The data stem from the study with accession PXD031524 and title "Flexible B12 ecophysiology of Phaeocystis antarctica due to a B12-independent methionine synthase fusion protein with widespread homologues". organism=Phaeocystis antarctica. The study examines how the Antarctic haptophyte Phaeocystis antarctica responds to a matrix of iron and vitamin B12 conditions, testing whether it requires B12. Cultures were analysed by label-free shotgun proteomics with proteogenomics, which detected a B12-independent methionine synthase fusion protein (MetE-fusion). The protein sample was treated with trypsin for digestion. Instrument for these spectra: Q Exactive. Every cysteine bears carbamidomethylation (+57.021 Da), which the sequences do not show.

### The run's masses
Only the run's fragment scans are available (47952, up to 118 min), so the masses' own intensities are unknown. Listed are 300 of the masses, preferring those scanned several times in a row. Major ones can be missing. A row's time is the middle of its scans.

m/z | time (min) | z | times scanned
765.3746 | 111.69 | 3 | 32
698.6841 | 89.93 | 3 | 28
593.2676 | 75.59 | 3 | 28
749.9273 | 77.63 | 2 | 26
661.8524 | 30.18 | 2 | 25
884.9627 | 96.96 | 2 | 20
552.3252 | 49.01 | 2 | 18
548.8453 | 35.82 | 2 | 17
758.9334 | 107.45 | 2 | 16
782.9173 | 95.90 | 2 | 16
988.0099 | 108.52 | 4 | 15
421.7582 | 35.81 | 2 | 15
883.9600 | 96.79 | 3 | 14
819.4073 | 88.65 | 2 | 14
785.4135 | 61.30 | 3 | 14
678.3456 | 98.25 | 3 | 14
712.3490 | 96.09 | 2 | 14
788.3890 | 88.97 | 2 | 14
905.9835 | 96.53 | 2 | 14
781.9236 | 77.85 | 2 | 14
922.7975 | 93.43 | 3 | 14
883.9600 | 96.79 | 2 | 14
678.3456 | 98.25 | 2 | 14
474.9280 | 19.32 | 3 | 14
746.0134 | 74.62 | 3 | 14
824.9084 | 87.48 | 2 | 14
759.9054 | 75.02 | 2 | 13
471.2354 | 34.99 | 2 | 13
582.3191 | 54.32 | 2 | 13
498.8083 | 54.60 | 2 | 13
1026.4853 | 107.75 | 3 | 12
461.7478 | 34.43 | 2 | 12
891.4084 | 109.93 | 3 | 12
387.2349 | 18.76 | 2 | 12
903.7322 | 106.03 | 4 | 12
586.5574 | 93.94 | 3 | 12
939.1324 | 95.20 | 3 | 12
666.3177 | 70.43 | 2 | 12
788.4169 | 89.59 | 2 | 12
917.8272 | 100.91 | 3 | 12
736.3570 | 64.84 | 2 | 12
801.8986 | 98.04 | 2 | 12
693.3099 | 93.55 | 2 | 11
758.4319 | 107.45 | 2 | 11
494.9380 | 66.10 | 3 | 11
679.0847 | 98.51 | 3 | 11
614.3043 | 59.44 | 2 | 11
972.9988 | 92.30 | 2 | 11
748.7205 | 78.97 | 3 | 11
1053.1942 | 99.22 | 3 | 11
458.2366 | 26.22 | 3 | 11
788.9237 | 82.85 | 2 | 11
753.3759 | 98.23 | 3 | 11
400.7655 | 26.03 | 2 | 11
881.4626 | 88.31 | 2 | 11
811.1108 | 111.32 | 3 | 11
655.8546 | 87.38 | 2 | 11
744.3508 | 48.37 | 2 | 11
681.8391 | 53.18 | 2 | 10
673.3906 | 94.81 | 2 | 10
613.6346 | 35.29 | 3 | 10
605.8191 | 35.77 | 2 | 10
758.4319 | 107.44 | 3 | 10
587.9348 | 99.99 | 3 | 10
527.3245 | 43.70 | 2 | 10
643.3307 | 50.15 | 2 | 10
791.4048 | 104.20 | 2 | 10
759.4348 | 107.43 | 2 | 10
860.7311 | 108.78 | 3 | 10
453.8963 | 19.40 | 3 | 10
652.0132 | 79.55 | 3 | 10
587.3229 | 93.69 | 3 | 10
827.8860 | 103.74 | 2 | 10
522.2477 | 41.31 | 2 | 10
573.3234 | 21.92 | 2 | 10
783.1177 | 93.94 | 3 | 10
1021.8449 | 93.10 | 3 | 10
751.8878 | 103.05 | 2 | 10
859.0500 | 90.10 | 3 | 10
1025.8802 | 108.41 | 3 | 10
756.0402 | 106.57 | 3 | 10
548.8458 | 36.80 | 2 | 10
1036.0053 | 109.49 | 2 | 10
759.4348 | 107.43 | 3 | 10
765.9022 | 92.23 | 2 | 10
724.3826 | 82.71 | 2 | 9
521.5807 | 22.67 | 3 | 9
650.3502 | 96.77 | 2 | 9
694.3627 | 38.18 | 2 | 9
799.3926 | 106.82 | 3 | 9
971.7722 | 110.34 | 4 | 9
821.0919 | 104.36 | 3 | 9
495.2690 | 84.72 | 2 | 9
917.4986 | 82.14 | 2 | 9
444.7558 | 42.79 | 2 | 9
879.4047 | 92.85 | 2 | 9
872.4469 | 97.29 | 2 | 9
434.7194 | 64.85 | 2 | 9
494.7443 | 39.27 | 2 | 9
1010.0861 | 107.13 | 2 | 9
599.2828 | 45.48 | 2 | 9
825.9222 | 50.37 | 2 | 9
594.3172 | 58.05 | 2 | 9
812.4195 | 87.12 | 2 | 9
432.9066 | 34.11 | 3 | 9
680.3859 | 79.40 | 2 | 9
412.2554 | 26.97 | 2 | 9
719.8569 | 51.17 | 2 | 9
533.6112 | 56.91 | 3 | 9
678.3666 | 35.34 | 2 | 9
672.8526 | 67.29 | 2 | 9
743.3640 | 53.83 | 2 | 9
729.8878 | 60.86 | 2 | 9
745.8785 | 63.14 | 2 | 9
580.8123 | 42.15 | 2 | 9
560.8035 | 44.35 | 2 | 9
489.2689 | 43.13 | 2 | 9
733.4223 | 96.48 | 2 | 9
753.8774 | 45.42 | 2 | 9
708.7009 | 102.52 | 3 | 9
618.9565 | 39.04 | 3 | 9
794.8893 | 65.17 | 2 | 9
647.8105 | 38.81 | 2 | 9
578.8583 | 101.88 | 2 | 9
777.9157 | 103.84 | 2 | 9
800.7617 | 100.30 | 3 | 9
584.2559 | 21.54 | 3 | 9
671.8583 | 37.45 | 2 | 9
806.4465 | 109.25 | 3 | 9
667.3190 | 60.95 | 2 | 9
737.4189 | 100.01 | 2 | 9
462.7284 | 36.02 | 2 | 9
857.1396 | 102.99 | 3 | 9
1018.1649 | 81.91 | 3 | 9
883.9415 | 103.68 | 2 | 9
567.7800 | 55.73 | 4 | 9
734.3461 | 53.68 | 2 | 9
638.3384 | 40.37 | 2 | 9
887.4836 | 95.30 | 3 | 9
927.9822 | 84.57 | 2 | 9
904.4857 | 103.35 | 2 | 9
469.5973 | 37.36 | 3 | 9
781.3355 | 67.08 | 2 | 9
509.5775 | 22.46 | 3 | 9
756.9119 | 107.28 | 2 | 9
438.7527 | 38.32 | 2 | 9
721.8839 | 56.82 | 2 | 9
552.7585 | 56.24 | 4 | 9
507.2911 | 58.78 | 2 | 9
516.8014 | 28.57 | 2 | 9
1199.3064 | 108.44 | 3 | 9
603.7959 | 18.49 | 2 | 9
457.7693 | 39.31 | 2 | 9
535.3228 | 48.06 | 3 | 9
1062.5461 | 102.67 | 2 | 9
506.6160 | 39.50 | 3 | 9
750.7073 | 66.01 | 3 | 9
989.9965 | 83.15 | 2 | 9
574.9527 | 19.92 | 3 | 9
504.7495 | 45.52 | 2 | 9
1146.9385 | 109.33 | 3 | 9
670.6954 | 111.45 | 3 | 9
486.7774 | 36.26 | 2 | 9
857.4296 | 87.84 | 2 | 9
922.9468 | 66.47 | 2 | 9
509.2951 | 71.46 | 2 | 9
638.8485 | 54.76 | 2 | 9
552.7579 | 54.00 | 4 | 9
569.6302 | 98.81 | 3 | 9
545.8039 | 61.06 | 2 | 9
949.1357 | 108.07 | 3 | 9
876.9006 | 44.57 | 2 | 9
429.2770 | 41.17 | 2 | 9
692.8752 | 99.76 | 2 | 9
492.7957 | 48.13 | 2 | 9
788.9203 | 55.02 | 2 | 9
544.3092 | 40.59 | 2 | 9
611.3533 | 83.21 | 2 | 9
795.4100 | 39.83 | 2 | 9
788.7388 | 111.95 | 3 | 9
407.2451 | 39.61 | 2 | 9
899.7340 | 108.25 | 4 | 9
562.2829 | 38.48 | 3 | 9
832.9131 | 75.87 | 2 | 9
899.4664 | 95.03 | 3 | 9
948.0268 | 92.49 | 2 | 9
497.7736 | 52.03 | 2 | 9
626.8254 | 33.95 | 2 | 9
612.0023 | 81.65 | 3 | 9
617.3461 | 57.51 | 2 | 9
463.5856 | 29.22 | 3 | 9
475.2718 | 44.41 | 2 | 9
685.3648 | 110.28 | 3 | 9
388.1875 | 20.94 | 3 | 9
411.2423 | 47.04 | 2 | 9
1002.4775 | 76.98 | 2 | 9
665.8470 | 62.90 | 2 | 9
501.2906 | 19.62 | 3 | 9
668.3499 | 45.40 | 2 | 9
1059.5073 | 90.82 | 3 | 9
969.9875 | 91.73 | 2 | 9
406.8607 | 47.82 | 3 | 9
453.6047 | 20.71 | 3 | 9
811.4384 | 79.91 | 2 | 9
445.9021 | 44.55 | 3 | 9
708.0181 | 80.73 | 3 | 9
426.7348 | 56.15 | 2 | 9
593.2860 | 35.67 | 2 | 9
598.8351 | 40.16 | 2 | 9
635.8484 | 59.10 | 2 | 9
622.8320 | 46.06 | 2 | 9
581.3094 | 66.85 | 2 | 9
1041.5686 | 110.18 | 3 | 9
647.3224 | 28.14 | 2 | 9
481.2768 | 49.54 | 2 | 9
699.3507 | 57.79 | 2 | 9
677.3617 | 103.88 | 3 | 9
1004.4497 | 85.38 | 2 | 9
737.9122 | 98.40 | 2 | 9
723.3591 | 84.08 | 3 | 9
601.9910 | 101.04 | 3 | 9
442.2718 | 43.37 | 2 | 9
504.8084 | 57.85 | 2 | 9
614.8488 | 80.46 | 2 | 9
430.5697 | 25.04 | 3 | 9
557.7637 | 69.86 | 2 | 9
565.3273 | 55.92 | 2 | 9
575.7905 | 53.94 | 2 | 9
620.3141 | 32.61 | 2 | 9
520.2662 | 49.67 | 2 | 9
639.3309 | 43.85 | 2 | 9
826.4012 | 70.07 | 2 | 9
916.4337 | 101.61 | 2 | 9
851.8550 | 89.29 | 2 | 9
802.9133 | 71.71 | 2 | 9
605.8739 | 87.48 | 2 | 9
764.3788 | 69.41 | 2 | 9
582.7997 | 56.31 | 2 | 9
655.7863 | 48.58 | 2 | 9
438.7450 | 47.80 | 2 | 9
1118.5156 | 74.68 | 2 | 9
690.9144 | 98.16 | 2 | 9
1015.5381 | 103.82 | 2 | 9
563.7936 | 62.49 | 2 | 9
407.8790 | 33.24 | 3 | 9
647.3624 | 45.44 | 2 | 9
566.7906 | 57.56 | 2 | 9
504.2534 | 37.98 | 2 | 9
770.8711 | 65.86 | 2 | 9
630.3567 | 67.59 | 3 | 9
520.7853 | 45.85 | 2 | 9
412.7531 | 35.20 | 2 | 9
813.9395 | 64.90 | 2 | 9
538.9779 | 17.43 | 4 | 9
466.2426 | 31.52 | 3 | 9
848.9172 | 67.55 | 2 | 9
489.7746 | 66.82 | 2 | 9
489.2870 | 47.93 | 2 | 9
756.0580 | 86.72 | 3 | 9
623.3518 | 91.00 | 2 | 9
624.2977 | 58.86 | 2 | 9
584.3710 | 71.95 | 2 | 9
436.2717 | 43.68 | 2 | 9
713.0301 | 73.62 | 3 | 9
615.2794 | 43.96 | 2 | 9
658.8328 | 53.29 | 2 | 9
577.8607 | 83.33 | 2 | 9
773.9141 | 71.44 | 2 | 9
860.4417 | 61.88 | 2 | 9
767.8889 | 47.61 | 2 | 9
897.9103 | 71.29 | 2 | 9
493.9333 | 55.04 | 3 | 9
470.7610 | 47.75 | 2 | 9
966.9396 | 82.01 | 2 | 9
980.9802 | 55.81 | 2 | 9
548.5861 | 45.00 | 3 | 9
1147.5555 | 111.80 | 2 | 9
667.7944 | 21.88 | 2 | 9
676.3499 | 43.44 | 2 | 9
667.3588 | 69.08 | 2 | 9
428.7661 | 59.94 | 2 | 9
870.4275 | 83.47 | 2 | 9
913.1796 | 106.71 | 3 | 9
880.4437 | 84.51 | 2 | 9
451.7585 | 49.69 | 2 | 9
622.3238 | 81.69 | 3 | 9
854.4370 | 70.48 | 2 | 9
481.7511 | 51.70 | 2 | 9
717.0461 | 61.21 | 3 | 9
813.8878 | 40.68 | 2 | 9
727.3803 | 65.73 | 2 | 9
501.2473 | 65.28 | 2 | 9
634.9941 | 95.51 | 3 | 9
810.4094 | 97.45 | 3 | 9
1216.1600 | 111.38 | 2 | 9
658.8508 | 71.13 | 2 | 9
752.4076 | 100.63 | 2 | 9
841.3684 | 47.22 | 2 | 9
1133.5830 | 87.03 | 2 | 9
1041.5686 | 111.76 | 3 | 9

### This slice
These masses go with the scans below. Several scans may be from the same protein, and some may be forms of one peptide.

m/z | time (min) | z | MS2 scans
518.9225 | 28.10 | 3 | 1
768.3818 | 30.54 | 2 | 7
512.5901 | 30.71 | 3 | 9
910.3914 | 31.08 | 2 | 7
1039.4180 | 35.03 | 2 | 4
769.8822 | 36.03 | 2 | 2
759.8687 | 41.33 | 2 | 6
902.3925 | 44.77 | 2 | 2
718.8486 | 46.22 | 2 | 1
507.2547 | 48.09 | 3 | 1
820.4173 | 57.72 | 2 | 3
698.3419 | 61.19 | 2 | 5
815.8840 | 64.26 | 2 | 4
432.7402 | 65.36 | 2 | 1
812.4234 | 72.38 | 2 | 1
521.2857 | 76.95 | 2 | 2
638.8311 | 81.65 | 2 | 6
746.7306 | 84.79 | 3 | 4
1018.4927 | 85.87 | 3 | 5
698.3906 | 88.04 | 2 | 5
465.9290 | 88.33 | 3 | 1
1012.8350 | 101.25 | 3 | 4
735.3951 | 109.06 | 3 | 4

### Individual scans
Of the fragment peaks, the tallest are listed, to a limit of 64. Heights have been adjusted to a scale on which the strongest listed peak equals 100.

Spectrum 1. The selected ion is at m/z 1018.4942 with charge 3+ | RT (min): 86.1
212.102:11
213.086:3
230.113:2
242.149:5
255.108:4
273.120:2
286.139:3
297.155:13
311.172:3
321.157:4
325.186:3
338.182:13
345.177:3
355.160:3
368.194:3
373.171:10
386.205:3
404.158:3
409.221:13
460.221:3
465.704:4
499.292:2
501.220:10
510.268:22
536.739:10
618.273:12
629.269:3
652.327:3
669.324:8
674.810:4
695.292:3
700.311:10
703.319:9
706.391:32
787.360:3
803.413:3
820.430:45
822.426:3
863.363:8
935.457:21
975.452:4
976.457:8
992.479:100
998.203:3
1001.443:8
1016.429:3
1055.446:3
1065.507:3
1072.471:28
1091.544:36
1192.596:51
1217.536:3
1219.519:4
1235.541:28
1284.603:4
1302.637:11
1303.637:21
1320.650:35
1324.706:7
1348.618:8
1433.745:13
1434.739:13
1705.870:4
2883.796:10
What each peak is:
  212.102 internal NP
  230.113 internal QT
  242.149 internal IQ
  273.120 internal GGSA
  286.139 b3
  297.155 internal PAQ
  311.172 internal NPV
  321.157 y2-NH3
  338.182 y2
  345.177 a4
  355.160 b4-H2O
  373.171 b4
  386.205 internal QTVG
  404.158 internal NM[Oxidation]AA
  409.221 y3
  510.268 y4
  629.269 internal PAQNM[Oxidation]A
  652.327 y12-NH3^2+
  669.324 b7
  706.391 y6
  803.413 y7-NH3
  820.430 y7
  935.457 y8
  975.452 y9-NH3
  992.479 y9
  1001.443 b10
  1055.446 b11-NH3
  1072.471 b11
  1091.544 y10
  1192.596 y11
  1217.536 b12-H2O
  1235.541 b12
  1302.637 y12-H2O
  1303.637 y12-NH3
  1320.650 y12
  1348.618 b13
  1433.745 y13
  1434.739 y13 13C
  1705.870 y17
Best hit: N[Deamidated]GISPAQNM[Oxidation]AAYLGGSAIQTVGDNPVTAYR
Match probability: 0.90
Source protein: Uncharacterized protein (PANT1444_LOCUS8833, A0A7S0EL28)

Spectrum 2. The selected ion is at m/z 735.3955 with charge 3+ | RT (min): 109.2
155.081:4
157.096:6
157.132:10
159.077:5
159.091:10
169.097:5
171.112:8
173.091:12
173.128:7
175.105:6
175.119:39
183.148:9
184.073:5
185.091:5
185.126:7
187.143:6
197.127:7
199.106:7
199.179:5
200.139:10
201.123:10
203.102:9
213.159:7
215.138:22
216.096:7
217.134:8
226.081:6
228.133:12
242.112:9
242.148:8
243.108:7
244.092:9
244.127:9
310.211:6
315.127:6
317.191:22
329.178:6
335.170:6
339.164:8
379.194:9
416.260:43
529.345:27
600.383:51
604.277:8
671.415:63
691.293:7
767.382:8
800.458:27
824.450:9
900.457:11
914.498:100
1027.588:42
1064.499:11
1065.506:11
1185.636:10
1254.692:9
What each peak is:
  157.132 internal AI-CO
  159.077 internal TG
  171.112 internal VA
  173.128 internal SL-CO
  175.105 a2
  175.119 y1
  185.091 b2-H2O
  185.126 internal AI
  200.139 internal NL-CO
  201.123 internal SL
  203.102 b2
  213.159 internal IV
  216.096 internal SGA
  226.081 internal NE-H2O
  228.133 internal NL
  242.112 b3-H2O
  242.148 internal LQ
  243.108 internal QN
  244.092 internal NE
  315.127 internal NEA
  317.191 y3
  329.178 internal SLQ
  416.260 y4
  529.345 y5
  600.383 y6
  604.277 b7-H2O
  671.415 y7
  691.293 b8-H2O
  800.458 y8
  914.498 y9
  1027.588 y10
  1064.499 b11
  1065.506 b11 13C
Best hit: TTGFSGASLQNLLNEAAIVAAR
Match probability: 0.99
Source protein: AAA+ ATPase domain-containing protein (PANT1444_LOCUS8051, A0A7S0HLB4)

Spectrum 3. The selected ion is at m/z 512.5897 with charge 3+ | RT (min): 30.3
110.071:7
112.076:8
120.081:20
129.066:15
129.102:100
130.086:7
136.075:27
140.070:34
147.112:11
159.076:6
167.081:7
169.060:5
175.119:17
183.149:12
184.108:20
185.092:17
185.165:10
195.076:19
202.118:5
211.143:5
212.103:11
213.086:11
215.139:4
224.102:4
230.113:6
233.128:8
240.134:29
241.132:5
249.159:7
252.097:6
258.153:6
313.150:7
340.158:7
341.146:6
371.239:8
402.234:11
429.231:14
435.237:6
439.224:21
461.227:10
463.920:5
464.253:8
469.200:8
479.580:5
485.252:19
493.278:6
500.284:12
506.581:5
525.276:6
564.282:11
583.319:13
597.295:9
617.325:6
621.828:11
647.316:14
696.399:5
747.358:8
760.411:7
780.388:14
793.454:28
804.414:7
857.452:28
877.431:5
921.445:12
What each peak is:
  175.119 y1
  202.118 a2
  212.103 b2-H2O
  213.086 b2-NH3
  230.113 b2
  258.153 y2-CH4SO
  340.158 b4-H2O
  341.146 b4-NH3
  371.239 y3-CH4SO
  429.231 y7-CH4SO^2+
  435.237 y3
  461.227 y7^2+
  469.200 b5-H2O
  493.278 y8-CH4SO^2+
  500.284 y4-CH4SO
  506.581 precursor-H2O^3+
  525.276 y8^2+
  564.282 y4
  597.295 b6-H2O
  647.316 y5-CH4SO
  857.452 y7-CH4SO
  921.445 y7
Best hit: QTGAEKPLM[Oxidation]EIM[Oxidation]R
Match probability: 0.99
Source protein: Uncharacterized protein (PANT1444_LOCUS8833, A0A7S0EL28)

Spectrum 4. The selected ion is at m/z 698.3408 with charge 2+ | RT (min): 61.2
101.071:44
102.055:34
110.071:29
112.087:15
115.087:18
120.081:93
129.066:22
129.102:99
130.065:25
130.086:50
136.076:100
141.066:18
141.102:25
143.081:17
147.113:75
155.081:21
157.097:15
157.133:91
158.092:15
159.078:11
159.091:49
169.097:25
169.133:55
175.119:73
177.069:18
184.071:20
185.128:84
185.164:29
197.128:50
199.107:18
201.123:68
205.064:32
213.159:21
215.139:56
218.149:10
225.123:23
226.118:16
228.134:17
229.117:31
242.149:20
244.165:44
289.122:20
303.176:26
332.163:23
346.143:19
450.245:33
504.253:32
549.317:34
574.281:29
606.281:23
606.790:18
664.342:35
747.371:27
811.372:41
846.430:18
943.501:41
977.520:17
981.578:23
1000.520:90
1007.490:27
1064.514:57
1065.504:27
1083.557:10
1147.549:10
What each peak is:
  112.087 imm. R-NH3
  120.081 imm. F
  157.133 a2
  158.092 y1-NH3
  175.119 y1
  185.128 b2
  303.176 y3
  332.163 b3
  450.245 y4
  504.253 y9^2+
  549.317 y5
  574.281 y11-CH4SO^2+
  606.281 y11^2+
  664.342 y6
  811.372 y7
  943.501 y9-CH4SO
  1000.520 y10-CH4SO
  1007.490 y9
  1064.514 y10
  1147.549 y11-CH4SO
Best hit: AIM[Oxidation]GPVM[Oxidation]DVFGAR
Match probability: 0.99
Source protein: Nitrate/nitrite transporter (PANT1444_LOCUS3289, A0A7S0E3J4)

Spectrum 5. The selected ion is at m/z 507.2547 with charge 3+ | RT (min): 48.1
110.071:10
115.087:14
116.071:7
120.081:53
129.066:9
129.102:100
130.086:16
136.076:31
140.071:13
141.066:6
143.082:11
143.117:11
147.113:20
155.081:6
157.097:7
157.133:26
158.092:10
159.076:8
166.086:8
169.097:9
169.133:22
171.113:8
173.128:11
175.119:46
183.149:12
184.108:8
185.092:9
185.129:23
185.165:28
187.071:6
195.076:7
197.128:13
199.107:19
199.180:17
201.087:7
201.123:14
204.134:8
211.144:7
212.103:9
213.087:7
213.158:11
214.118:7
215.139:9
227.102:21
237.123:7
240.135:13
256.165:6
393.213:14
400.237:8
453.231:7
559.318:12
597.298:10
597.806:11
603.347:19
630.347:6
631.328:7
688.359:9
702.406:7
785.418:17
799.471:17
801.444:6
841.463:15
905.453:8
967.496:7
Relative to scan 3, this peptide measures about 16.00 Da lighter. Recurring here: scan 3's y1. Shifted by that mass, divided by the ion's charge: that scan's y7 to 905.453, y7^2+ to 453.231.
What each peak is:
  158.092 y1-NH3
  175.119 y1
  212.103 b2-H2O
  213.087 b2-NH3
  453.231 y7^2+
  597.298 b6-H2O
  841.463 y7-CH4SO
  905.453 y7
Best hit: QTGAEKPLM[Oxidation]EIMR
Match probability: 0.50
Not ruled out: QTGAEKPLMEIM[Oxidation]R - 0.10
Source protein: Uncharacterized protein (PANT1444_LOCUS8833, A0A7S0EL28), if the peptide is right

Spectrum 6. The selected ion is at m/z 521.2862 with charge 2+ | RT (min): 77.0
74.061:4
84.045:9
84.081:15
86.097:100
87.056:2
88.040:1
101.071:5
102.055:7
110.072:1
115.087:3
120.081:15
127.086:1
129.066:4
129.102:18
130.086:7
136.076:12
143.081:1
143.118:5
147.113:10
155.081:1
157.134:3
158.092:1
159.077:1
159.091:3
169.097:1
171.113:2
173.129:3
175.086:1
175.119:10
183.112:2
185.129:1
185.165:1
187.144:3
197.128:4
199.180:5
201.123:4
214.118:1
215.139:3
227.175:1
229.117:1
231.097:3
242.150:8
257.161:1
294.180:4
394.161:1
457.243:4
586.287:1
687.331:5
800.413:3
What each peak is:
  74.061 imm. T
  84.045 imm. E-H2O
  84.081 imm. K-NH3
  86.097 imm. L/I
  101.071 a2
  102.055 imm. E
  120.081 imm. F
  129.066 b2
  129.102 y1-H2O
  130.086 y1-NH3
  136.076 imm. Y
  143.118 internal GL-CO
  147.113 y1
  171.113 internal GL
  187.144 internal LT-CO
  197.128 internal LT-H2O
  199.180 internal LL-CO
  215.139 internal LT
  227.175 internal LL
  231.097 internal TE
  242.150 b3
  294.180 y2
  394.161 internal TEY
  457.243 y3
  586.287 y4
  687.331 y5
  800.413 y6
Best hit: AGLLTEYFK
Match probability: 0.99
Source protein: Lipoxygenase domain-containing protein (PANT1444_LOCUS16582, A0A7S0HRI8)

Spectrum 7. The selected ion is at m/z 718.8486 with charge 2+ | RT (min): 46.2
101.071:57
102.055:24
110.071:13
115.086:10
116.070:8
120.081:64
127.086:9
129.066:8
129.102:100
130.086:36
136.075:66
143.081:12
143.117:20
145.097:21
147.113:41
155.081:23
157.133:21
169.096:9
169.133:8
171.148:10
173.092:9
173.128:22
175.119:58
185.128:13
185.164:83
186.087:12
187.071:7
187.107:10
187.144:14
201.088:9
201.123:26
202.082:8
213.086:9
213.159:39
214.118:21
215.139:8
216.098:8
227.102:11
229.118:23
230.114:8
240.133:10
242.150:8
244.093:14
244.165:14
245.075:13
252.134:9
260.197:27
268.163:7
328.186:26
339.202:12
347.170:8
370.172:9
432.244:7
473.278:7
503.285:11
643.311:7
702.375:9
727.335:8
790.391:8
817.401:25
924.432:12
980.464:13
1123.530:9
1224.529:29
What each peak is:
  101.071 imm. Q
  102.055 imm. E
  129.102 y1-H2O
  130.086 y1-NH3
  136.075 imm. Y
  147.113 y1
  185.164 a2
  213.159 b2
  244.093 internal AGD
  260.197 y2
  328.186 b3
  432.244 y4
  503.285 y5
  702.375 y7
  817.401 y8
  980.464 y9
  1224.529 y11
Best hit: VLDEYDQAAGDLK
Match probability: 0.99
Source protein: Lipoxygenase domain-containing protein (PANT1444_LOCUS16582, A0A7S0HRI8)

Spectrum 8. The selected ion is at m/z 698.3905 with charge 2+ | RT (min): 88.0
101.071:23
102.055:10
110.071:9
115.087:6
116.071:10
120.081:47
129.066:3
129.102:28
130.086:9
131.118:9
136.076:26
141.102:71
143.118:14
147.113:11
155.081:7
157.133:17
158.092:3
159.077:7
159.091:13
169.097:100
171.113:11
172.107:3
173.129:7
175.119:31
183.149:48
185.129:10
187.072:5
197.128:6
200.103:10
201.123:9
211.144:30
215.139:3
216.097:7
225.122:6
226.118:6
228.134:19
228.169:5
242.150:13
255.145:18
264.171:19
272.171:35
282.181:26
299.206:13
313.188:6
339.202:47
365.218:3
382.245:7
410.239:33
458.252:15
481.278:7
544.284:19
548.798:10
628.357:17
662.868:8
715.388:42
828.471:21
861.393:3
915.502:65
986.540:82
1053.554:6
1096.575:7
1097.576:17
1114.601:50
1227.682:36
What each peak is:
  101.071 imm. Q
  141.102 a2
  143.118 internal GL-CO
  158.092 y1-NH3
  159.077 internal AS
  159.091 imm. W
  169.097 b2
  171.113 internal GL
  172.107 internal QA-CO
  173.129 internal SL-CO
  175.119 y1
  183.149 internal PL-CO
  200.103 internal QA
  201.123 internal SL
  211.144 internal PL
  242.150 internal LQ
  255.145 y2-NH3
  264.171 b3-H2O
  272.171 y2
  282.181 b3
  313.188 internal LQA
  339.202 internal PLQ
  382.245 a4
  410.239 b4
  458.252 y3
  481.278 b5
  548.798 y10-H2O^2+
  628.357 y5
  662.868 y12^2+
  715.388 y6
  828.471 y7
  915.502 y8
  986.540 y9
  1097.576 y10-NH3
  1114.601 y10
  1227.682 y11
Best hit: APLQASLSGLWPR
Match probability: 0.99
Source protein: Uncharacterized protein (PANT1444_LOCUS8833, A0A7S0EL28)

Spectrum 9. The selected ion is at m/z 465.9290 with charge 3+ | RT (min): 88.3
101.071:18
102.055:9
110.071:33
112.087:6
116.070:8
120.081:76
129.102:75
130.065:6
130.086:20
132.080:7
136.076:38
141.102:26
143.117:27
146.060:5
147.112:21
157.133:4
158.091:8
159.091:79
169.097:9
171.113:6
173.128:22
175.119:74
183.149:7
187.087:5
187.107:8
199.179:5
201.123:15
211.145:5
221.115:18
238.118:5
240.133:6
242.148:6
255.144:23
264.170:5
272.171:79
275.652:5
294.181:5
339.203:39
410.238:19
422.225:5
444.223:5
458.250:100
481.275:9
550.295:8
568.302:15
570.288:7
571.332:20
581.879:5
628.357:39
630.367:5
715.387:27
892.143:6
Same neutral mass as scan 8, in a different charge state and at about the same time. Recurring here: scan 8's b2, b4, b5, y1, y2, y3, y5 and y6.
What each peak is:
  101.071 imm. Q
  112.087 imm. R-NH3
  141.102 a2
  143.117 internal GL-CO
  158.091 y1-NH3
  159.091 imm. W
  169.097 b2
  171.113 internal GL
  173.128 internal SL-CO
  175.119 y1
  183.149 internal PL-CO
  201.123 internal SL
  211.145 internal PL
  221.115 y3-NH3^2+
  242.148 internal LQ
  255.144 y2-NH3
  264.170 b3-H2O
  272.171 y2
  339.203 internal PLQ
  410.238 b4
  444.223 internal SGLW
  458.250 y3
  481.275 b5
  550.295 b6-H2O
  568.302 b6
  571.332 y4
  628.357 y5
  715.387 y6
Best hit: APLQASLSGLWPR
Match probability: 0.99
Source protein: Uncharacterized protein (PANT1444_LOCUS8833, A0A7S0EL28)

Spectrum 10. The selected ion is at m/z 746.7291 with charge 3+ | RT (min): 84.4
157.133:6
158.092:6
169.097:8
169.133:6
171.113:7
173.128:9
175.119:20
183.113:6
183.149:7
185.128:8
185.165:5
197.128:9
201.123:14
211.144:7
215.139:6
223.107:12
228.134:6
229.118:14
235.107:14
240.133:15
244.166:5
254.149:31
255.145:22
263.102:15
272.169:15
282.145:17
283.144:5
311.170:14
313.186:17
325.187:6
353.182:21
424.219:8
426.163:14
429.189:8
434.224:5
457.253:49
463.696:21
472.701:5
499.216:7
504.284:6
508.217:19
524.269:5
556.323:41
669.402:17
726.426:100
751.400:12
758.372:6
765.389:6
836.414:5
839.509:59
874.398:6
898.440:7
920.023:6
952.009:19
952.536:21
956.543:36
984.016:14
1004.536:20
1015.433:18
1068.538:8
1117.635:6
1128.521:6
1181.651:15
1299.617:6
What each peak is:
  157.133 internal AI-CO
  158.092 y1-NH3
  171.113 internal LG
  175.119 y1
  183.149 internal IP-CO
  185.128 internal AI
  197.128 internal TI-H2O
  211.144 internal IP
  215.139 internal TI
  244.166 a3
  254.149 b3-H2O
  255.145 y2-NH3
  272.169 y2
  457.253 y4
  556.323 y5
  669.402 y6
  726.426 y7
  839.509 y8
  984.016 b20^2+
  1128.521 b11
Best hit: GTIPLM[Oxidation]GHSM[Oxidation]ASAILGLVGQPR
Match probability: 0.90
Source protein: Uncharacterized protein (PANT1444_LOCUS8833, A0A7S0EL28)

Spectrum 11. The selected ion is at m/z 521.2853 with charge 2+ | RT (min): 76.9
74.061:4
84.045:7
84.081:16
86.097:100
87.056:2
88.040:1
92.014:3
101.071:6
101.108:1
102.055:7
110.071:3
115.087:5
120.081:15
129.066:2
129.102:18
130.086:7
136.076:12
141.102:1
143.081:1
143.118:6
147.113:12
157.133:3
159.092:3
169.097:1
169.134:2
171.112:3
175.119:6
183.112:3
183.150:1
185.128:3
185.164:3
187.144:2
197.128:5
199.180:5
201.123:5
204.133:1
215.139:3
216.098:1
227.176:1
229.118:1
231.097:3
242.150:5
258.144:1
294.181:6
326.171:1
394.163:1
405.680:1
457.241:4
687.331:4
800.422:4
Same precursor as scan 6 and at about the same time. The peaks in common include scan 6's b2, b3, y1, y2, y3, y5 and y6.
What each peak is:
  74.061 imm. T
  84.045 imm. E-H2O
  84.081 imm. K-NH3
  86.097 imm. L/I
  101.071 a2
  101.108 imm. K
  102.055 imm. E
  120.081 imm. F
  129.066 b2
  129.102 y1-H2O
  130.086 y1-NH3
  136.076 imm. Y
  143.118 internal GL-CO
  147.113 y1
  171.112 internal GL
  187.144 internal LT-CO
  197.128 internal LT-H2O
  199.180 internal LL-CO
  215.139 internal LT
  227.176 internal LL
  231.097 internal TE
  242.150 b3
  294.181 y2
  394.163 internal TEY
  457.241 y3
  687.331 y5
  800.422 y6
Best hit: AGLLTEYFK
Match probability: 0.99
Source protein: Lipoxygenase domain-containing protein (PANT1444_LOCUS16582, A0A7S0HRI8)

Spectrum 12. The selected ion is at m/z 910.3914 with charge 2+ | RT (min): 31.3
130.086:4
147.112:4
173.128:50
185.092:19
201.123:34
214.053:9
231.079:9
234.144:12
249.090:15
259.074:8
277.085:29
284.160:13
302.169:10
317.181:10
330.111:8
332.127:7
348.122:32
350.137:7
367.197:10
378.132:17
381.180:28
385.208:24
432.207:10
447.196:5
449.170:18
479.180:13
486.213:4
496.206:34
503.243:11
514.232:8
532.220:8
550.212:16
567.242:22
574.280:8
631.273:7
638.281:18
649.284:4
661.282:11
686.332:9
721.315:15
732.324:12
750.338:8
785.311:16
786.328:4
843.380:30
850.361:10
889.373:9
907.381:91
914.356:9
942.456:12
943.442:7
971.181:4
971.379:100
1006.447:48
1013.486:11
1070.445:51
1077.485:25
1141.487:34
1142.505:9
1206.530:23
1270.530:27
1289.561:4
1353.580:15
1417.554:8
What each peak is:
  130.086 y1-NH3
  147.112 y1
  173.128 a2
  201.123 b2
  234.144 y2
  284.160 b3-H2O
  302.169 b3
  330.111 internal M[Oxidation]EA-H2O
  332.127 internal TTM[Oxidation]-H2O
  348.122 internal M[Oxidation]EA
  350.137 internal TTM[Oxidation]
  378.132 internal TM[Oxidation]E
  385.208 b4-H2O
  449.170 y8-NH3^2+
  479.180 internal TTM[Oxidation]E
  661.282 b6-H2O
  686.332 b7-CH4SO
  732.324 b7-H2O
  750.338 b7
  785.311 y7
  914.356 y8
  971.379 y9
  1070.445 y10
  1141.487 y11
  1270.530 y12
  1417.554 y13
Best hit: SITTM[Oxidation]EAVGEM[Dioxidation]AADMSK
Match probability: 0.50
Not ruled out: SITTM[Oxidation]EAVGEMAADM[Dioxidation]SK - 0.35
Source protein: Uncharacterized protein (PANT1444_LOCUS8833, A0A7S0EL28)

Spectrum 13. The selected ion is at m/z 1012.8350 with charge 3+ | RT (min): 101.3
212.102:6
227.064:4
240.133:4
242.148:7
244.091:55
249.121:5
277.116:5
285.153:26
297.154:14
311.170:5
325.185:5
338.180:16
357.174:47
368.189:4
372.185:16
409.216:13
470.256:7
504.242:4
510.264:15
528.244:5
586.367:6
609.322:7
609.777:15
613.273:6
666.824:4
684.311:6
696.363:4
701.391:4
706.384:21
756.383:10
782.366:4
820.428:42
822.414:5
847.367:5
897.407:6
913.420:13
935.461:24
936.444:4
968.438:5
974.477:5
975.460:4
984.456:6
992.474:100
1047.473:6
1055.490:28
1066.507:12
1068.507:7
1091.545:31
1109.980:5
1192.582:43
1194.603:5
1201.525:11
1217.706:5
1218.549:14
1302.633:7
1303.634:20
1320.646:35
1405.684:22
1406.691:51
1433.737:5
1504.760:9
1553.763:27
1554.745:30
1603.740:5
Compared with scan 1, this peptide measures about 16.98 Da lighter. The peaks in common include that scan's y6, y7, y8, y9, y10, y11, y12 and y13. Moved by the same mass: scan 1's b10 to 984.456, b11 to 1055.490, b12 to 1218.549.
What each peak is:
  212.102 internal NP
  242.148 internal IQ
  285.153 b3
  297.154 internal PAQ
  311.170 internal NPV
  338.180 y2
  372.185 b4
  409.216 y3
  510.264 y4
  609.322 y5
  613.273 internal PAQNMA
  706.384 y6
  782.366 b8
  820.428 y7
  913.420 b9
  935.461 y8
  975.460 y9-NH3
  984.456 b10
  992.474 y9
  1055.490 b11
  1091.545 y10
  1192.582 y11
  1201.525 b12-NH3
  1218.549 b12
  1302.633 y12-H2O
  1303.634 y12-NH3
  1320.646 y12
  1433.737 y13
  1504.760 y14
  1603.740 b17
Best hit: NGISPAQNMAAYLGGSAIQTVGDNPVTAYR
Match probability: 0.99
Source protein: Uncharacterized protein (PANT1444_LOCUS8833, A0A7S0EL28)
Probable co-eluting peptide: DQLIFPEISYDDVAQLR, charge 2, m/z 1011.52; its peaks: b2 244.091, b3 357.174, b4 470.256, y5 586.367, y6 701.391, y9 1066.507, y12 1405.684

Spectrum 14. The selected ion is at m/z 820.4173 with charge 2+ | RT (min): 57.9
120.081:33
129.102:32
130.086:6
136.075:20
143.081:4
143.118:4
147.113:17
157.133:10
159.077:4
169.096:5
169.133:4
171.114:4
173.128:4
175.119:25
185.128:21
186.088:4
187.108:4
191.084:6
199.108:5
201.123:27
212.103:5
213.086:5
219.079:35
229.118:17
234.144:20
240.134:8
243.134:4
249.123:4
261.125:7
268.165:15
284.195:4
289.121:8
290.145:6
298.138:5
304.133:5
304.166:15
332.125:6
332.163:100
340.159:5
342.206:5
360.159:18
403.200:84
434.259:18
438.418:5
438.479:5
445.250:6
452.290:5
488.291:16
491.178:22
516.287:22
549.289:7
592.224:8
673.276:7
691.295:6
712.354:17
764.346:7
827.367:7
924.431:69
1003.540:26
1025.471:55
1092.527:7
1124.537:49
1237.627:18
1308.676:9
What each peak is:
  129.102 y1-H2O
  130.086 y1-NH3
  136.075 imm. Y
  147.113 y1
  157.133 a2
  169.096 internal VS-H2O
  171.114 internal TP-CO
  173.128 internal VT-CO
  185.128 b2
  187.108 internal VS
  191.084 internal M[Oxidation]A-CO
  199.108 internal TP
  201.123 internal VT
  213.086 internal PD
  219.079 internal M[Oxidation]A
  234.144 y2
  261.125 internal IM[Oxidation]
  268.165 b3-CH4SO
  284.195 internal ALV
  304.166 a3
  332.163 b3
  403.200 b4
  434.259 y4
  445.250 internal IM[Oxidation]AL
  488.291 a5
  491.178 internal PDYD
  516.287 b5
  549.289 y5
  592.224 internal PDYDT
  691.295 internal PDYDTV
  712.354 y6
  827.367 y7
  924.431 y8
  1025.471 y9
  1124.537 y10
  1237.627 y11
  1308.676 y12
Best hit: AIM[Oxidation]ALVTPDYDTVSK
Match probability: 0.99
Source protein: AAA+ ATPase domain-containing protein (PANT1444_LOCUS8051, A0A7S0HLB4)

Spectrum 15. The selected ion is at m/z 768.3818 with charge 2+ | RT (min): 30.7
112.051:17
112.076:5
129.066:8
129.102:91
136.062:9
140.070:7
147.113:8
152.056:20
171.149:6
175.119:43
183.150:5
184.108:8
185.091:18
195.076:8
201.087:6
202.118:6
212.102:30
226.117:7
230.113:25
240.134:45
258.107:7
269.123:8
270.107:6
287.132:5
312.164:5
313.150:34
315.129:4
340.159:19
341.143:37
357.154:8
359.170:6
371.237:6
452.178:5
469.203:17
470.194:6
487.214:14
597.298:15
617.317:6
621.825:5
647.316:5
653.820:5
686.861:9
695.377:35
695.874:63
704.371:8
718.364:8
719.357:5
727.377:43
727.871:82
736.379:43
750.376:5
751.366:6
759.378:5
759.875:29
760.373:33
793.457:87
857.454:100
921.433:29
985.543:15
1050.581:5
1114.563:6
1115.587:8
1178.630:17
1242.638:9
What each peak is:
  175.119 y1
  202.118 a2
  212.102 b2-H2O
  230.113 b2
  258.107 internal GAE
  269.123 b3-H2O
  270.107 b3-NH3
  287.132 b3
  340.159 b4-H2O
  341.143 b4-NH3
  371.237 y3-CH4SO
  469.203 b5-H2O
  470.194 b5-NH3
  487.214 b5
  597.298 b6-H2O
  621.825 y11-CH4SO^2+
  647.316 y5-CH4SO
  653.820 y11^2+
  736.379 precursor-CH4SO^2+
  759.378 precursor-H2O^2+
  759.875 precursor-NH3^2+
  760.373 precursor-NH3^2+ 13C
  857.454 y7-CH4SO
  985.543 y8-CH4SO
Best hit: QTGAEKPLM[Oxidation]EIM[Oxidation]R
Match probability: 0.90
Source protein: Uncharacterized protein (PANT1444_LOCUS8833, A0A7S0EL28)

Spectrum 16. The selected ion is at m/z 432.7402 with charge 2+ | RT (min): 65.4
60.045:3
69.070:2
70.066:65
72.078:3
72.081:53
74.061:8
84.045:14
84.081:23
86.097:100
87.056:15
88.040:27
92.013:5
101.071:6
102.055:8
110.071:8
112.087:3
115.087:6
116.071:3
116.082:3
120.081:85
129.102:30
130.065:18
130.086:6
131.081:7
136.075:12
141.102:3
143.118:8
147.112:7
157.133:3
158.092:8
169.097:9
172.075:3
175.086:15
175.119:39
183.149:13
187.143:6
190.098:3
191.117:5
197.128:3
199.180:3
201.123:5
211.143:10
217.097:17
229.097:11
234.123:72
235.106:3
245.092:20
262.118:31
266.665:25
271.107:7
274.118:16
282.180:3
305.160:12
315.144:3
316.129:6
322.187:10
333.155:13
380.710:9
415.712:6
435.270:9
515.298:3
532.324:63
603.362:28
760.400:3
What each peak is:
  70.066 imm. P
  86.097 imm. L/I
  87.056 a1
  112.087 imm. R-NH3
  120.081 imm. F
  141.102 internal AP-CO
  158.092 y1-NH3
  169.097 internal AP
  175.119 y1
  183.149 internal PL-CO
  211.143 internal PL
  234.123 a2
  245.092 b2-NH3
  262.118 b2
  266.665 y4^2+
  282.180 internal APL
  305.160 a3
  315.144 b3-H2O
  316.129 b3-NH3
  322.187 y2
  333.155 b3
  435.270 y3
  515.298 y4-NH3
  532.324 y4
  603.362 y5
Best hit: NFAPLFR
Match probability: 0.99
Source protein: Uncharacterized protein (PANT1444_LOCUS8833, A0A7S0EL28)

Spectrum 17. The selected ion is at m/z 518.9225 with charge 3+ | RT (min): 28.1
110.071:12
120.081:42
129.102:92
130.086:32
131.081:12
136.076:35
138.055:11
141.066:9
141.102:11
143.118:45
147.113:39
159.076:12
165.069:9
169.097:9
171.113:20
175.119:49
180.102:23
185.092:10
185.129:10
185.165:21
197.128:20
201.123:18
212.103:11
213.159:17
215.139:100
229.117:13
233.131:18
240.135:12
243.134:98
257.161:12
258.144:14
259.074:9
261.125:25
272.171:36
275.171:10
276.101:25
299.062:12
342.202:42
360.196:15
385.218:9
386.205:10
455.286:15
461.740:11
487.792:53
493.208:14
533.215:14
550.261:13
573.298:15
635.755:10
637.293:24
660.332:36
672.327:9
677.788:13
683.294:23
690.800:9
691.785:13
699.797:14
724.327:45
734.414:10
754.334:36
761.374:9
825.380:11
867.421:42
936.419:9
What each peak is:
  129.102 y1-H2O
  130.086 y1-NH3
  147.113 y1
  215.139 a2
  243.134 b2
  257.161 y2-H2O
  258.144 y2-NH3
  275.171 y2
  342.202 b3
  360.196 internal VIM[Oxidation]
  385.218 y3-H2O
  386.205 y3-NH3
  455.286 b4
  550.261 y4
  573.298 y5-CH4SO
  637.293 y5
  660.332 y6-CH4SO
  724.327 y6
  761.374 y7-CH4SO
  825.380 y7
Best hit: LEVIM[Oxidation]QTSSM[Oxidation]QQK
Match probability: 0.99
Source protein: Uncharacterized protein (PANT1444_LOCUS8833, A0A7S0EL28)

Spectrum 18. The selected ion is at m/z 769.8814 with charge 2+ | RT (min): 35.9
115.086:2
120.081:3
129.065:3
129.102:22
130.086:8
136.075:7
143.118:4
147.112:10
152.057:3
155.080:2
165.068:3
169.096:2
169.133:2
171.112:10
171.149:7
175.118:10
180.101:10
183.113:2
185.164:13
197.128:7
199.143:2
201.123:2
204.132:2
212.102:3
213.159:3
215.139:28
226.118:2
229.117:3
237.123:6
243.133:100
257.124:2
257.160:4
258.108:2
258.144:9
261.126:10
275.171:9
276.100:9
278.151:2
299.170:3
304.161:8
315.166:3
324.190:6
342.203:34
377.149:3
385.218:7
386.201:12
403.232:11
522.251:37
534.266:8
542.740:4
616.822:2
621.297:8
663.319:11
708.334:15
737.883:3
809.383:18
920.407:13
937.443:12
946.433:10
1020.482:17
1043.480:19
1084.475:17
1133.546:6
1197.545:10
Relative to scan 17, this peptide measures about 16.00 Da lighter. Shared peaks include that scan's b2, b3, y1 and y2. Moved by the same mass: that scan's y4 to 534.266, y5 to 621.297, y6 to 708.334, y7 to 809.383.
What each peak is:
  129.102 y1-H2O
  130.086 y1-NH3
  147.112 y1
  185.164 internal VI-CO
  201.123 internal EV-CO
  213.159 internal VI
  215.139 a2
  229.117 internal EV
  243.133 b2
  257.124 internal QQ
  257.160 y2-H2O
  258.144 y2-NH3
  261.126 internal IM[Oxidation]
  275.171 y2
  276.100 internal M[Oxidation]Q
  324.190 b3-H2O
  342.203 b3
  377.149 internal M[Oxidation]QT
  385.218 y3-H2O
  386.201 y3-NH3
  403.232 y3
  534.266 y4
  542.740 y9^2+
  621.297 y5
  708.334 y6
  737.883 precursor-CH4SO^2+
  809.383 y7
  920.407 y8-NH3
  937.443 y8
  1020.482 y9-CH4SO
  1084.475 y9
  1197.545 y10
Best hit: LEVIM[Oxidation]QTSSMQQK
Match probability: 0.99
Source protein: Uncharacterized protein (PANT1444_LOCUS8833, A0A7S0EL28)

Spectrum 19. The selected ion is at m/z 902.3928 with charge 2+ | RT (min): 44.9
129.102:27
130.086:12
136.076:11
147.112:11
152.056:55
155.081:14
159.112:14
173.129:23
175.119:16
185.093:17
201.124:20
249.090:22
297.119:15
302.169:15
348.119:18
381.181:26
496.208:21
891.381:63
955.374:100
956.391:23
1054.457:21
What each peak is:
  129.102 y1-H2O
  130.086 y1-NH3
  147.112 y1
  173.129 a2
  201.124 b2
  249.090 internal TM[Oxidation]
  302.169 b3
  381.181 y3
  496.208 y4
  955.374 y9
  1054.457 y10
Best hit: SITTM[Oxidation]EAVGEMAADM[Oxidation]SK
Match probability: 0.90
Source protein: Uncharacterized protein (PANT1444_LOCUS8833, A0A7S0EL28)

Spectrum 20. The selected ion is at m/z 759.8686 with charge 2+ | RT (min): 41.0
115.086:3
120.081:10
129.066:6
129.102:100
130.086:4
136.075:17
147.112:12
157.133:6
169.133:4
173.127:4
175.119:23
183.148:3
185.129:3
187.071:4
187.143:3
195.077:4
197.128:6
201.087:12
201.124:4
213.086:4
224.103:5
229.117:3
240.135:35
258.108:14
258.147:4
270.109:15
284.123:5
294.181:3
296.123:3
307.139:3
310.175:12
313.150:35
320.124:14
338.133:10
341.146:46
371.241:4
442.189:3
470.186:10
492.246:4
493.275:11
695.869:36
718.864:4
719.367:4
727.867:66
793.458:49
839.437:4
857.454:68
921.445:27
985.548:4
Relative to scan 3, the neutral mass is about 17.02 Da lighter. Recurring here: that scan's y1 and y7. Shifted by that mass: scan 3's b2 to 213.086.
What each peak is:
  175.119 y1
  195.077 b2-H2O
  213.086 b2
  270.109 b3
  313.150 a4
  341.146 b4
  371.241 y3-CH4SO
  442.189 a5
  470.186 b5
  727.867 precursor-CH4SO^2+
  857.454 y7-CH4SO
  921.445 y7
  985.548 y8-CH4SO
Best hit: [Gln->pyro-Glu]-QTGAEKPLM[Oxidation]EIM[Oxidation]R
Match probability: 0.98
Source protein: Uncharacterized protein (PANT1444_LOCUS8833, A0A7S0EL28)

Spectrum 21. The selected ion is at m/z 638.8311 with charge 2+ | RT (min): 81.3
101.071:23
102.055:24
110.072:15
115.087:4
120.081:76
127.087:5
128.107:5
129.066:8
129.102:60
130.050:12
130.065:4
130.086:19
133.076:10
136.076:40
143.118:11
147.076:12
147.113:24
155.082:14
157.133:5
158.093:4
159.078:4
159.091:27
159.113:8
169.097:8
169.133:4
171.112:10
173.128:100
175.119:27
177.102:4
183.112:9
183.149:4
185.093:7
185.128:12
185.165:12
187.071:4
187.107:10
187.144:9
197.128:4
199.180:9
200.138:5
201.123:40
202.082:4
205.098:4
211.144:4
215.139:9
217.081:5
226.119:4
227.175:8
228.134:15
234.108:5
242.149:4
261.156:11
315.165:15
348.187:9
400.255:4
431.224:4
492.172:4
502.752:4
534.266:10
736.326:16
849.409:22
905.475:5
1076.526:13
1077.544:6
What each peak is:
  129.102 y1-H2O
  130.086 y1-NH3
  147.113 y1
  159.091 imm. W
  173.128 a2
  183.112 b2-H2O
  201.123 b2
  228.134 internal LGG
  261.156 y2
  315.165 b4
  348.187 y3
  534.266 y4
  736.326 y6
  849.409 y7
  1076.526 y10
Best hit: SLGGILSDWSNK
Match probability: 0.99
Source protein: Nitrate/nitrite transporter (PANT1444_LOCUS3289, A0A7S0E3J4)

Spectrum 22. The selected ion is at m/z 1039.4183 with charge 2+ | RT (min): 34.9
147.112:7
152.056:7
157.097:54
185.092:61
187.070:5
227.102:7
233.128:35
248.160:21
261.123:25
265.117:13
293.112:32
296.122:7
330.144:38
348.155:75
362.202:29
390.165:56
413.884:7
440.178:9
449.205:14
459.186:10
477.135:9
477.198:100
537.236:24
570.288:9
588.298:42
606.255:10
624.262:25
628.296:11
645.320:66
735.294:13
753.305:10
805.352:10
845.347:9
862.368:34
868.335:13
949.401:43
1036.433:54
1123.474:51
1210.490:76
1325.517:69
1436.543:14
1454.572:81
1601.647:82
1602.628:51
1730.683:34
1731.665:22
What each peak is:
  147.112 y1
  157.097 a2
  185.092 b2
  227.102 internal PE
  233.128 internal PY-CO
  248.160 y2
  261.123 internal PY
  265.117 internal YE-CO
  293.112 internal YE
  330.144 b3-H2O
  348.155 b3
  362.202 y3
  390.165 internal PYE
  440.178 internal YEF
  449.205 a4
  459.186 b4-H2O
  477.198 b4
  537.236 internal PYEF
  570.288 y5-H2O
  588.298 y5
  606.255 b5-H2O
  624.262 b5
  628.296 y6-NH3
  645.320 y6
  735.294 b6-H2O
  753.305 b6
  805.352 y7
  845.347 y8-NH3
  862.368 y8
  868.335 b7
  949.401 y9
  1036.433 y10
  1123.474 y11
  1210.490 y12
  1325.517 y13
  1436.543 y14-H2O
  1454.572 y14
  1601.647 y15
  1730.683 y16
Best hit: SPYEFEDSSSSGCGPENTK
Match probability: 0.99
Source protein: Nitrate/nitrite transporter (PANT1444_LOCUS3289, A0A7S0E3J4)

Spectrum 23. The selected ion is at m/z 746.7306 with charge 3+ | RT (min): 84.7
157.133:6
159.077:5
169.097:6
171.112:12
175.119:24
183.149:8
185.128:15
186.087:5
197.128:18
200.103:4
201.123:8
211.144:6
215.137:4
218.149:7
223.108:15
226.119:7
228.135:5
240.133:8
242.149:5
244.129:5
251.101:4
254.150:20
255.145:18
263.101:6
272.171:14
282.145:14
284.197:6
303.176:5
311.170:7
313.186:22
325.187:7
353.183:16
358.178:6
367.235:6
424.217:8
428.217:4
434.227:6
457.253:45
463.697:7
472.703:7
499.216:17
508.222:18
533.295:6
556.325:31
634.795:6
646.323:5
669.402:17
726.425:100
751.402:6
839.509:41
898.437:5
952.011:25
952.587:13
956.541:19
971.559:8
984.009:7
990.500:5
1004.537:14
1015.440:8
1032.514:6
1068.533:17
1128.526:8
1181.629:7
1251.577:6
The same precursor as scan 10 and at about the same time. Recurring here: scan 10's b20^2+, y1, y2, y4, y5, y6, y7 and y8.
What each peak is:
  157.133 internal AI-CO
  159.077 b2
  171.112 internal LG
  175.119 y1
  183.149 internal IP-CO
  185.128 internal AI
  186.087 internal GQ
  197.128 internal TI-H2O
  211.144 internal IP
  215.137 internal TI
  226.119 internal QP
  254.150 b3-H2O
  255.145 y2-NH3
  272.171 y2
  284.197 internal ILG
  358.178 internal PLM[Oxidation]
  457.253 y4
  556.325 y5
  634.795 b13-H2O^2+
  669.402 y6
  726.425 y7
  839.509 y8
  952.587 y9
  984.009 b20^2+
  1128.526 b11
Best hit: GTIPLM[Oxidation]GHSM[Oxidation]ASAILGLVGQPR
Match probability: 0.90
Source protein: Uncharacterized protein (PANT1444_LOCUS8833, A0A7S0EL28)

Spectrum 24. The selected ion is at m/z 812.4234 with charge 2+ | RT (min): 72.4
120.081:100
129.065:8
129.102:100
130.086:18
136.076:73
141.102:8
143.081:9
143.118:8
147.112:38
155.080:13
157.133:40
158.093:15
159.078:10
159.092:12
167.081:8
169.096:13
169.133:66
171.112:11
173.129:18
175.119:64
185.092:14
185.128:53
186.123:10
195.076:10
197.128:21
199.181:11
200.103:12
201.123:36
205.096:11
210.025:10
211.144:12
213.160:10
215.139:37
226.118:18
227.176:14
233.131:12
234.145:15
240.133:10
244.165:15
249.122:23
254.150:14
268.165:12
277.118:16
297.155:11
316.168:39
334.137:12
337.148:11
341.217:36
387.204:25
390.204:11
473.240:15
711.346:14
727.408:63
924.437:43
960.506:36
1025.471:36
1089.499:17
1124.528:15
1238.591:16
Against scan 14, the neutral mass is about 15.99 Da lighter. Shared peaks include that scan's b2, y1, y2, y8, y9 and y10. Shifted by that mass: that scan's b3 to 316.168, b4 to 387.204.
What each peak is:
  129.102 y1-H2O
  130.086 y1-NH3
  136.076 imm. Y
  147.112 y1
  157.133 a2
  185.128 b2
  234.145 y2
  316.168 b3
  387.204 b4
  711.346 y13-H2O^2+
  924.437 y8
  1025.471 y9
  1124.528 y10
Best hit: AIMALVTPDYDTVSK
Match probability: 0.90
Source protein: AAA+ ATPase domain-containing protein (PANT1444_LOCUS8051, A0A7S0HLB4)

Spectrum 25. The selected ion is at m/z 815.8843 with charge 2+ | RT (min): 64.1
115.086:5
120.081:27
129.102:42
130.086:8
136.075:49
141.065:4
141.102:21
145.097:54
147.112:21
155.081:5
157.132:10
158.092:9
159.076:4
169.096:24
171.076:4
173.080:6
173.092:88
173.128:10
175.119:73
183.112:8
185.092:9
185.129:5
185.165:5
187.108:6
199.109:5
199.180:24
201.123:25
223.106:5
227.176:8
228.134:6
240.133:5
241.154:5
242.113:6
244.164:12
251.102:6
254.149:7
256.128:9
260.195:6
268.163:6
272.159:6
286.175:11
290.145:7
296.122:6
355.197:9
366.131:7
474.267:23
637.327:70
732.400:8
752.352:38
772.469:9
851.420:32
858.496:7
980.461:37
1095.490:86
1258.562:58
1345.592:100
What each peak is:
  136.075 imm. Y
  145.097 a2
  155.081 b2-H2O
  157.132 internal AI-CO
  158.092 y1-NH3
  173.092 b2
  173.128 internal IS-CO
  175.119 y1
  183.112 internal IS-H2O
  185.129 internal AI
  201.123 internal IS
  223.106 internal SY-CO
  251.102 internal SY
  254.149 internal AIS-H2O
  268.163 b3-H2O
  272.159 internal AIS
  286.175 b3
  290.145 y2
  355.197 b4-H2O
  366.131 internal SYD
  474.267 y4
  637.327 y5
  752.352 y6
  851.420 y7
  980.461 y8
  1095.490 y9
  1258.562 y10
  1345.592 y11
Best hit: TAISYDEVDYAIDR
Match probability: 0.99
Source protein: AAA+ ATPase domain-containing protein (PANT1444_LOCUS8051, A0A7S0HLB4)

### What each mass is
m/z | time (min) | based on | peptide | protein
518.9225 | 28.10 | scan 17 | LEVIM[Oxidation]QTSSM[Oxidation]QQK | Uncharacterized protein (A0A7S0EL28)
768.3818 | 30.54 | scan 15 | QTGAEKPLM[Oxidation]EIM[Oxidation]R | Uncharacterized protein (A0A7S0EL28)
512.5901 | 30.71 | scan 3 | QTGAEKPLM[Oxidation]EIM[Oxidation]R | Uncharacterized protein (A0A7S0EL28)
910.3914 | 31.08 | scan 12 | SITTM[Oxidation]EAVGEM[Dioxidation]AADMSK (site uncertain) | Uncharacterized protein (A0A7S0EL28)
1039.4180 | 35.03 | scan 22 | SPYEFEDSSSSGCGPENTK | Nitrate/nitrite transporter (A0A7S0E3J4)
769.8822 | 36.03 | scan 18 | LEVIM[Oxidation]QTSSMQQK | Uncharacterized protein (A0A7S0EL28)
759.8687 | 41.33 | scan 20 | [Gln->pyro-Glu]-QTGAEKPLM[Oxidation]EIM[Oxidation]R | Uncharacterized protein (A0A7S0EL28)
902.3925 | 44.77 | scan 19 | SITTM[Oxidation]EAVGEMAADM[Oxidation]SK | Uncharacterized protein (A0A7S0EL28)
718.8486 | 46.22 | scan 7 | VLDEYDQAAGDLK | Lipoxygenase domain-containing protein (A0A7S0HRI8)
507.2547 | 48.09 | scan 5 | QTGAEKPLM[Oxidation]EIMR (uncertain) | Uncharacterized protein (A0A7S0EL28), if the peptide is right
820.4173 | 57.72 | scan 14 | AIM[Oxidation]ALVTPDYDTVSK | AAA+ ATPase domain-containing protein (A0A7S0HLB4)
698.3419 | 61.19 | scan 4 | AIM[Oxidation]GPVM[Oxidation]DVFGAR | Nitrate/nitrite transporter (A0A7S0E3J4)
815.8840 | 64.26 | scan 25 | TAISYDEVDYAIDR | AAA+ ATPase domain-containing protein (A0A7S0HLB4)
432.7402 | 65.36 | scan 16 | NFAPLFR | Uncharacterized protein (A0A7S0EL28)
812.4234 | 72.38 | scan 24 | AIMALVTPDYDTVSK | AAA+ ATPase domain-containing protein (A0A7S0HLB4)
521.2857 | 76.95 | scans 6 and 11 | AGLLTEYFK | Lipoxygenase domain-containing protein (A0A7S0HRI8)
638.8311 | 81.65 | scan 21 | SLGGILSDWSNK | Nitrate/nitrite transporter (A0A7S0E3J4)
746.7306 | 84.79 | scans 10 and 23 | GTIPLM[Oxidation]GHSM[Oxidation]ASAILGLVGQPR | Uncharacterized protein (A0A7S0EL28)
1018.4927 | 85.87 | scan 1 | N[Deamidated]GISPAQNM[Oxidation]AAYLGGSAIQTVGDNPVTAYR | Uncharacterized protein (A0A7S0EL28)
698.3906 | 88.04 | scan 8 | APLQASLSGLWPR | Uncharacterized protein (A0A7S0EL28)
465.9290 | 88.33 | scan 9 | APLQASLSGLWPR | Uncharacterized protein (A0A7S0EL28)
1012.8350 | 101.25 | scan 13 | NGISPAQNMAAYLGGSAIQTVGDNPVTAYR | Uncharacterized protein (A0A7S0EL28)
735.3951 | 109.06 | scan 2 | TTGFSGASLQNLLNEAAIVAAR | AAA+ ATPase domain-containing protein (A0A7S0HLB4)

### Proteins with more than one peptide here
- Scans 1, 3, 8, 9, 10, 12, 13, 15, 16, 17, 18, 19, 20 and 23: 7 peptides of Uncharacterized protein (PANT1444_LOCUS8833, A0A7S0EL28). These scans cover residues 30-59, 90-102, 163-175, 181-209 and 251-280 of its 302 residues. Scan 5 may belong here too.
- Scans 2, 14, 24 and 25: 3 peptides of AAA+ ATPase domain-containing protein (PANT1444_LOCUS8051, A0A7S0HLB4). These scans cover residues 64-85, 89-102 and 130-144 of its 338 residues.
- Scans 4, 21 and 22: 3 peptides of Nitrate/nitrite transporter (PANT1444_LOCUS3289, A0A7S0E3J4). These scans cover residues 122-134, 339-350 and 384-402 of its 519 residues.
- Scans 6, 7 and 11: 2 peptides of Lipoxygenase domain-containing protein (PANT1444_LOCUS16582, A0A7S0HRI8). These scans cover residues 378-386 and 537-549 of its 588 residues.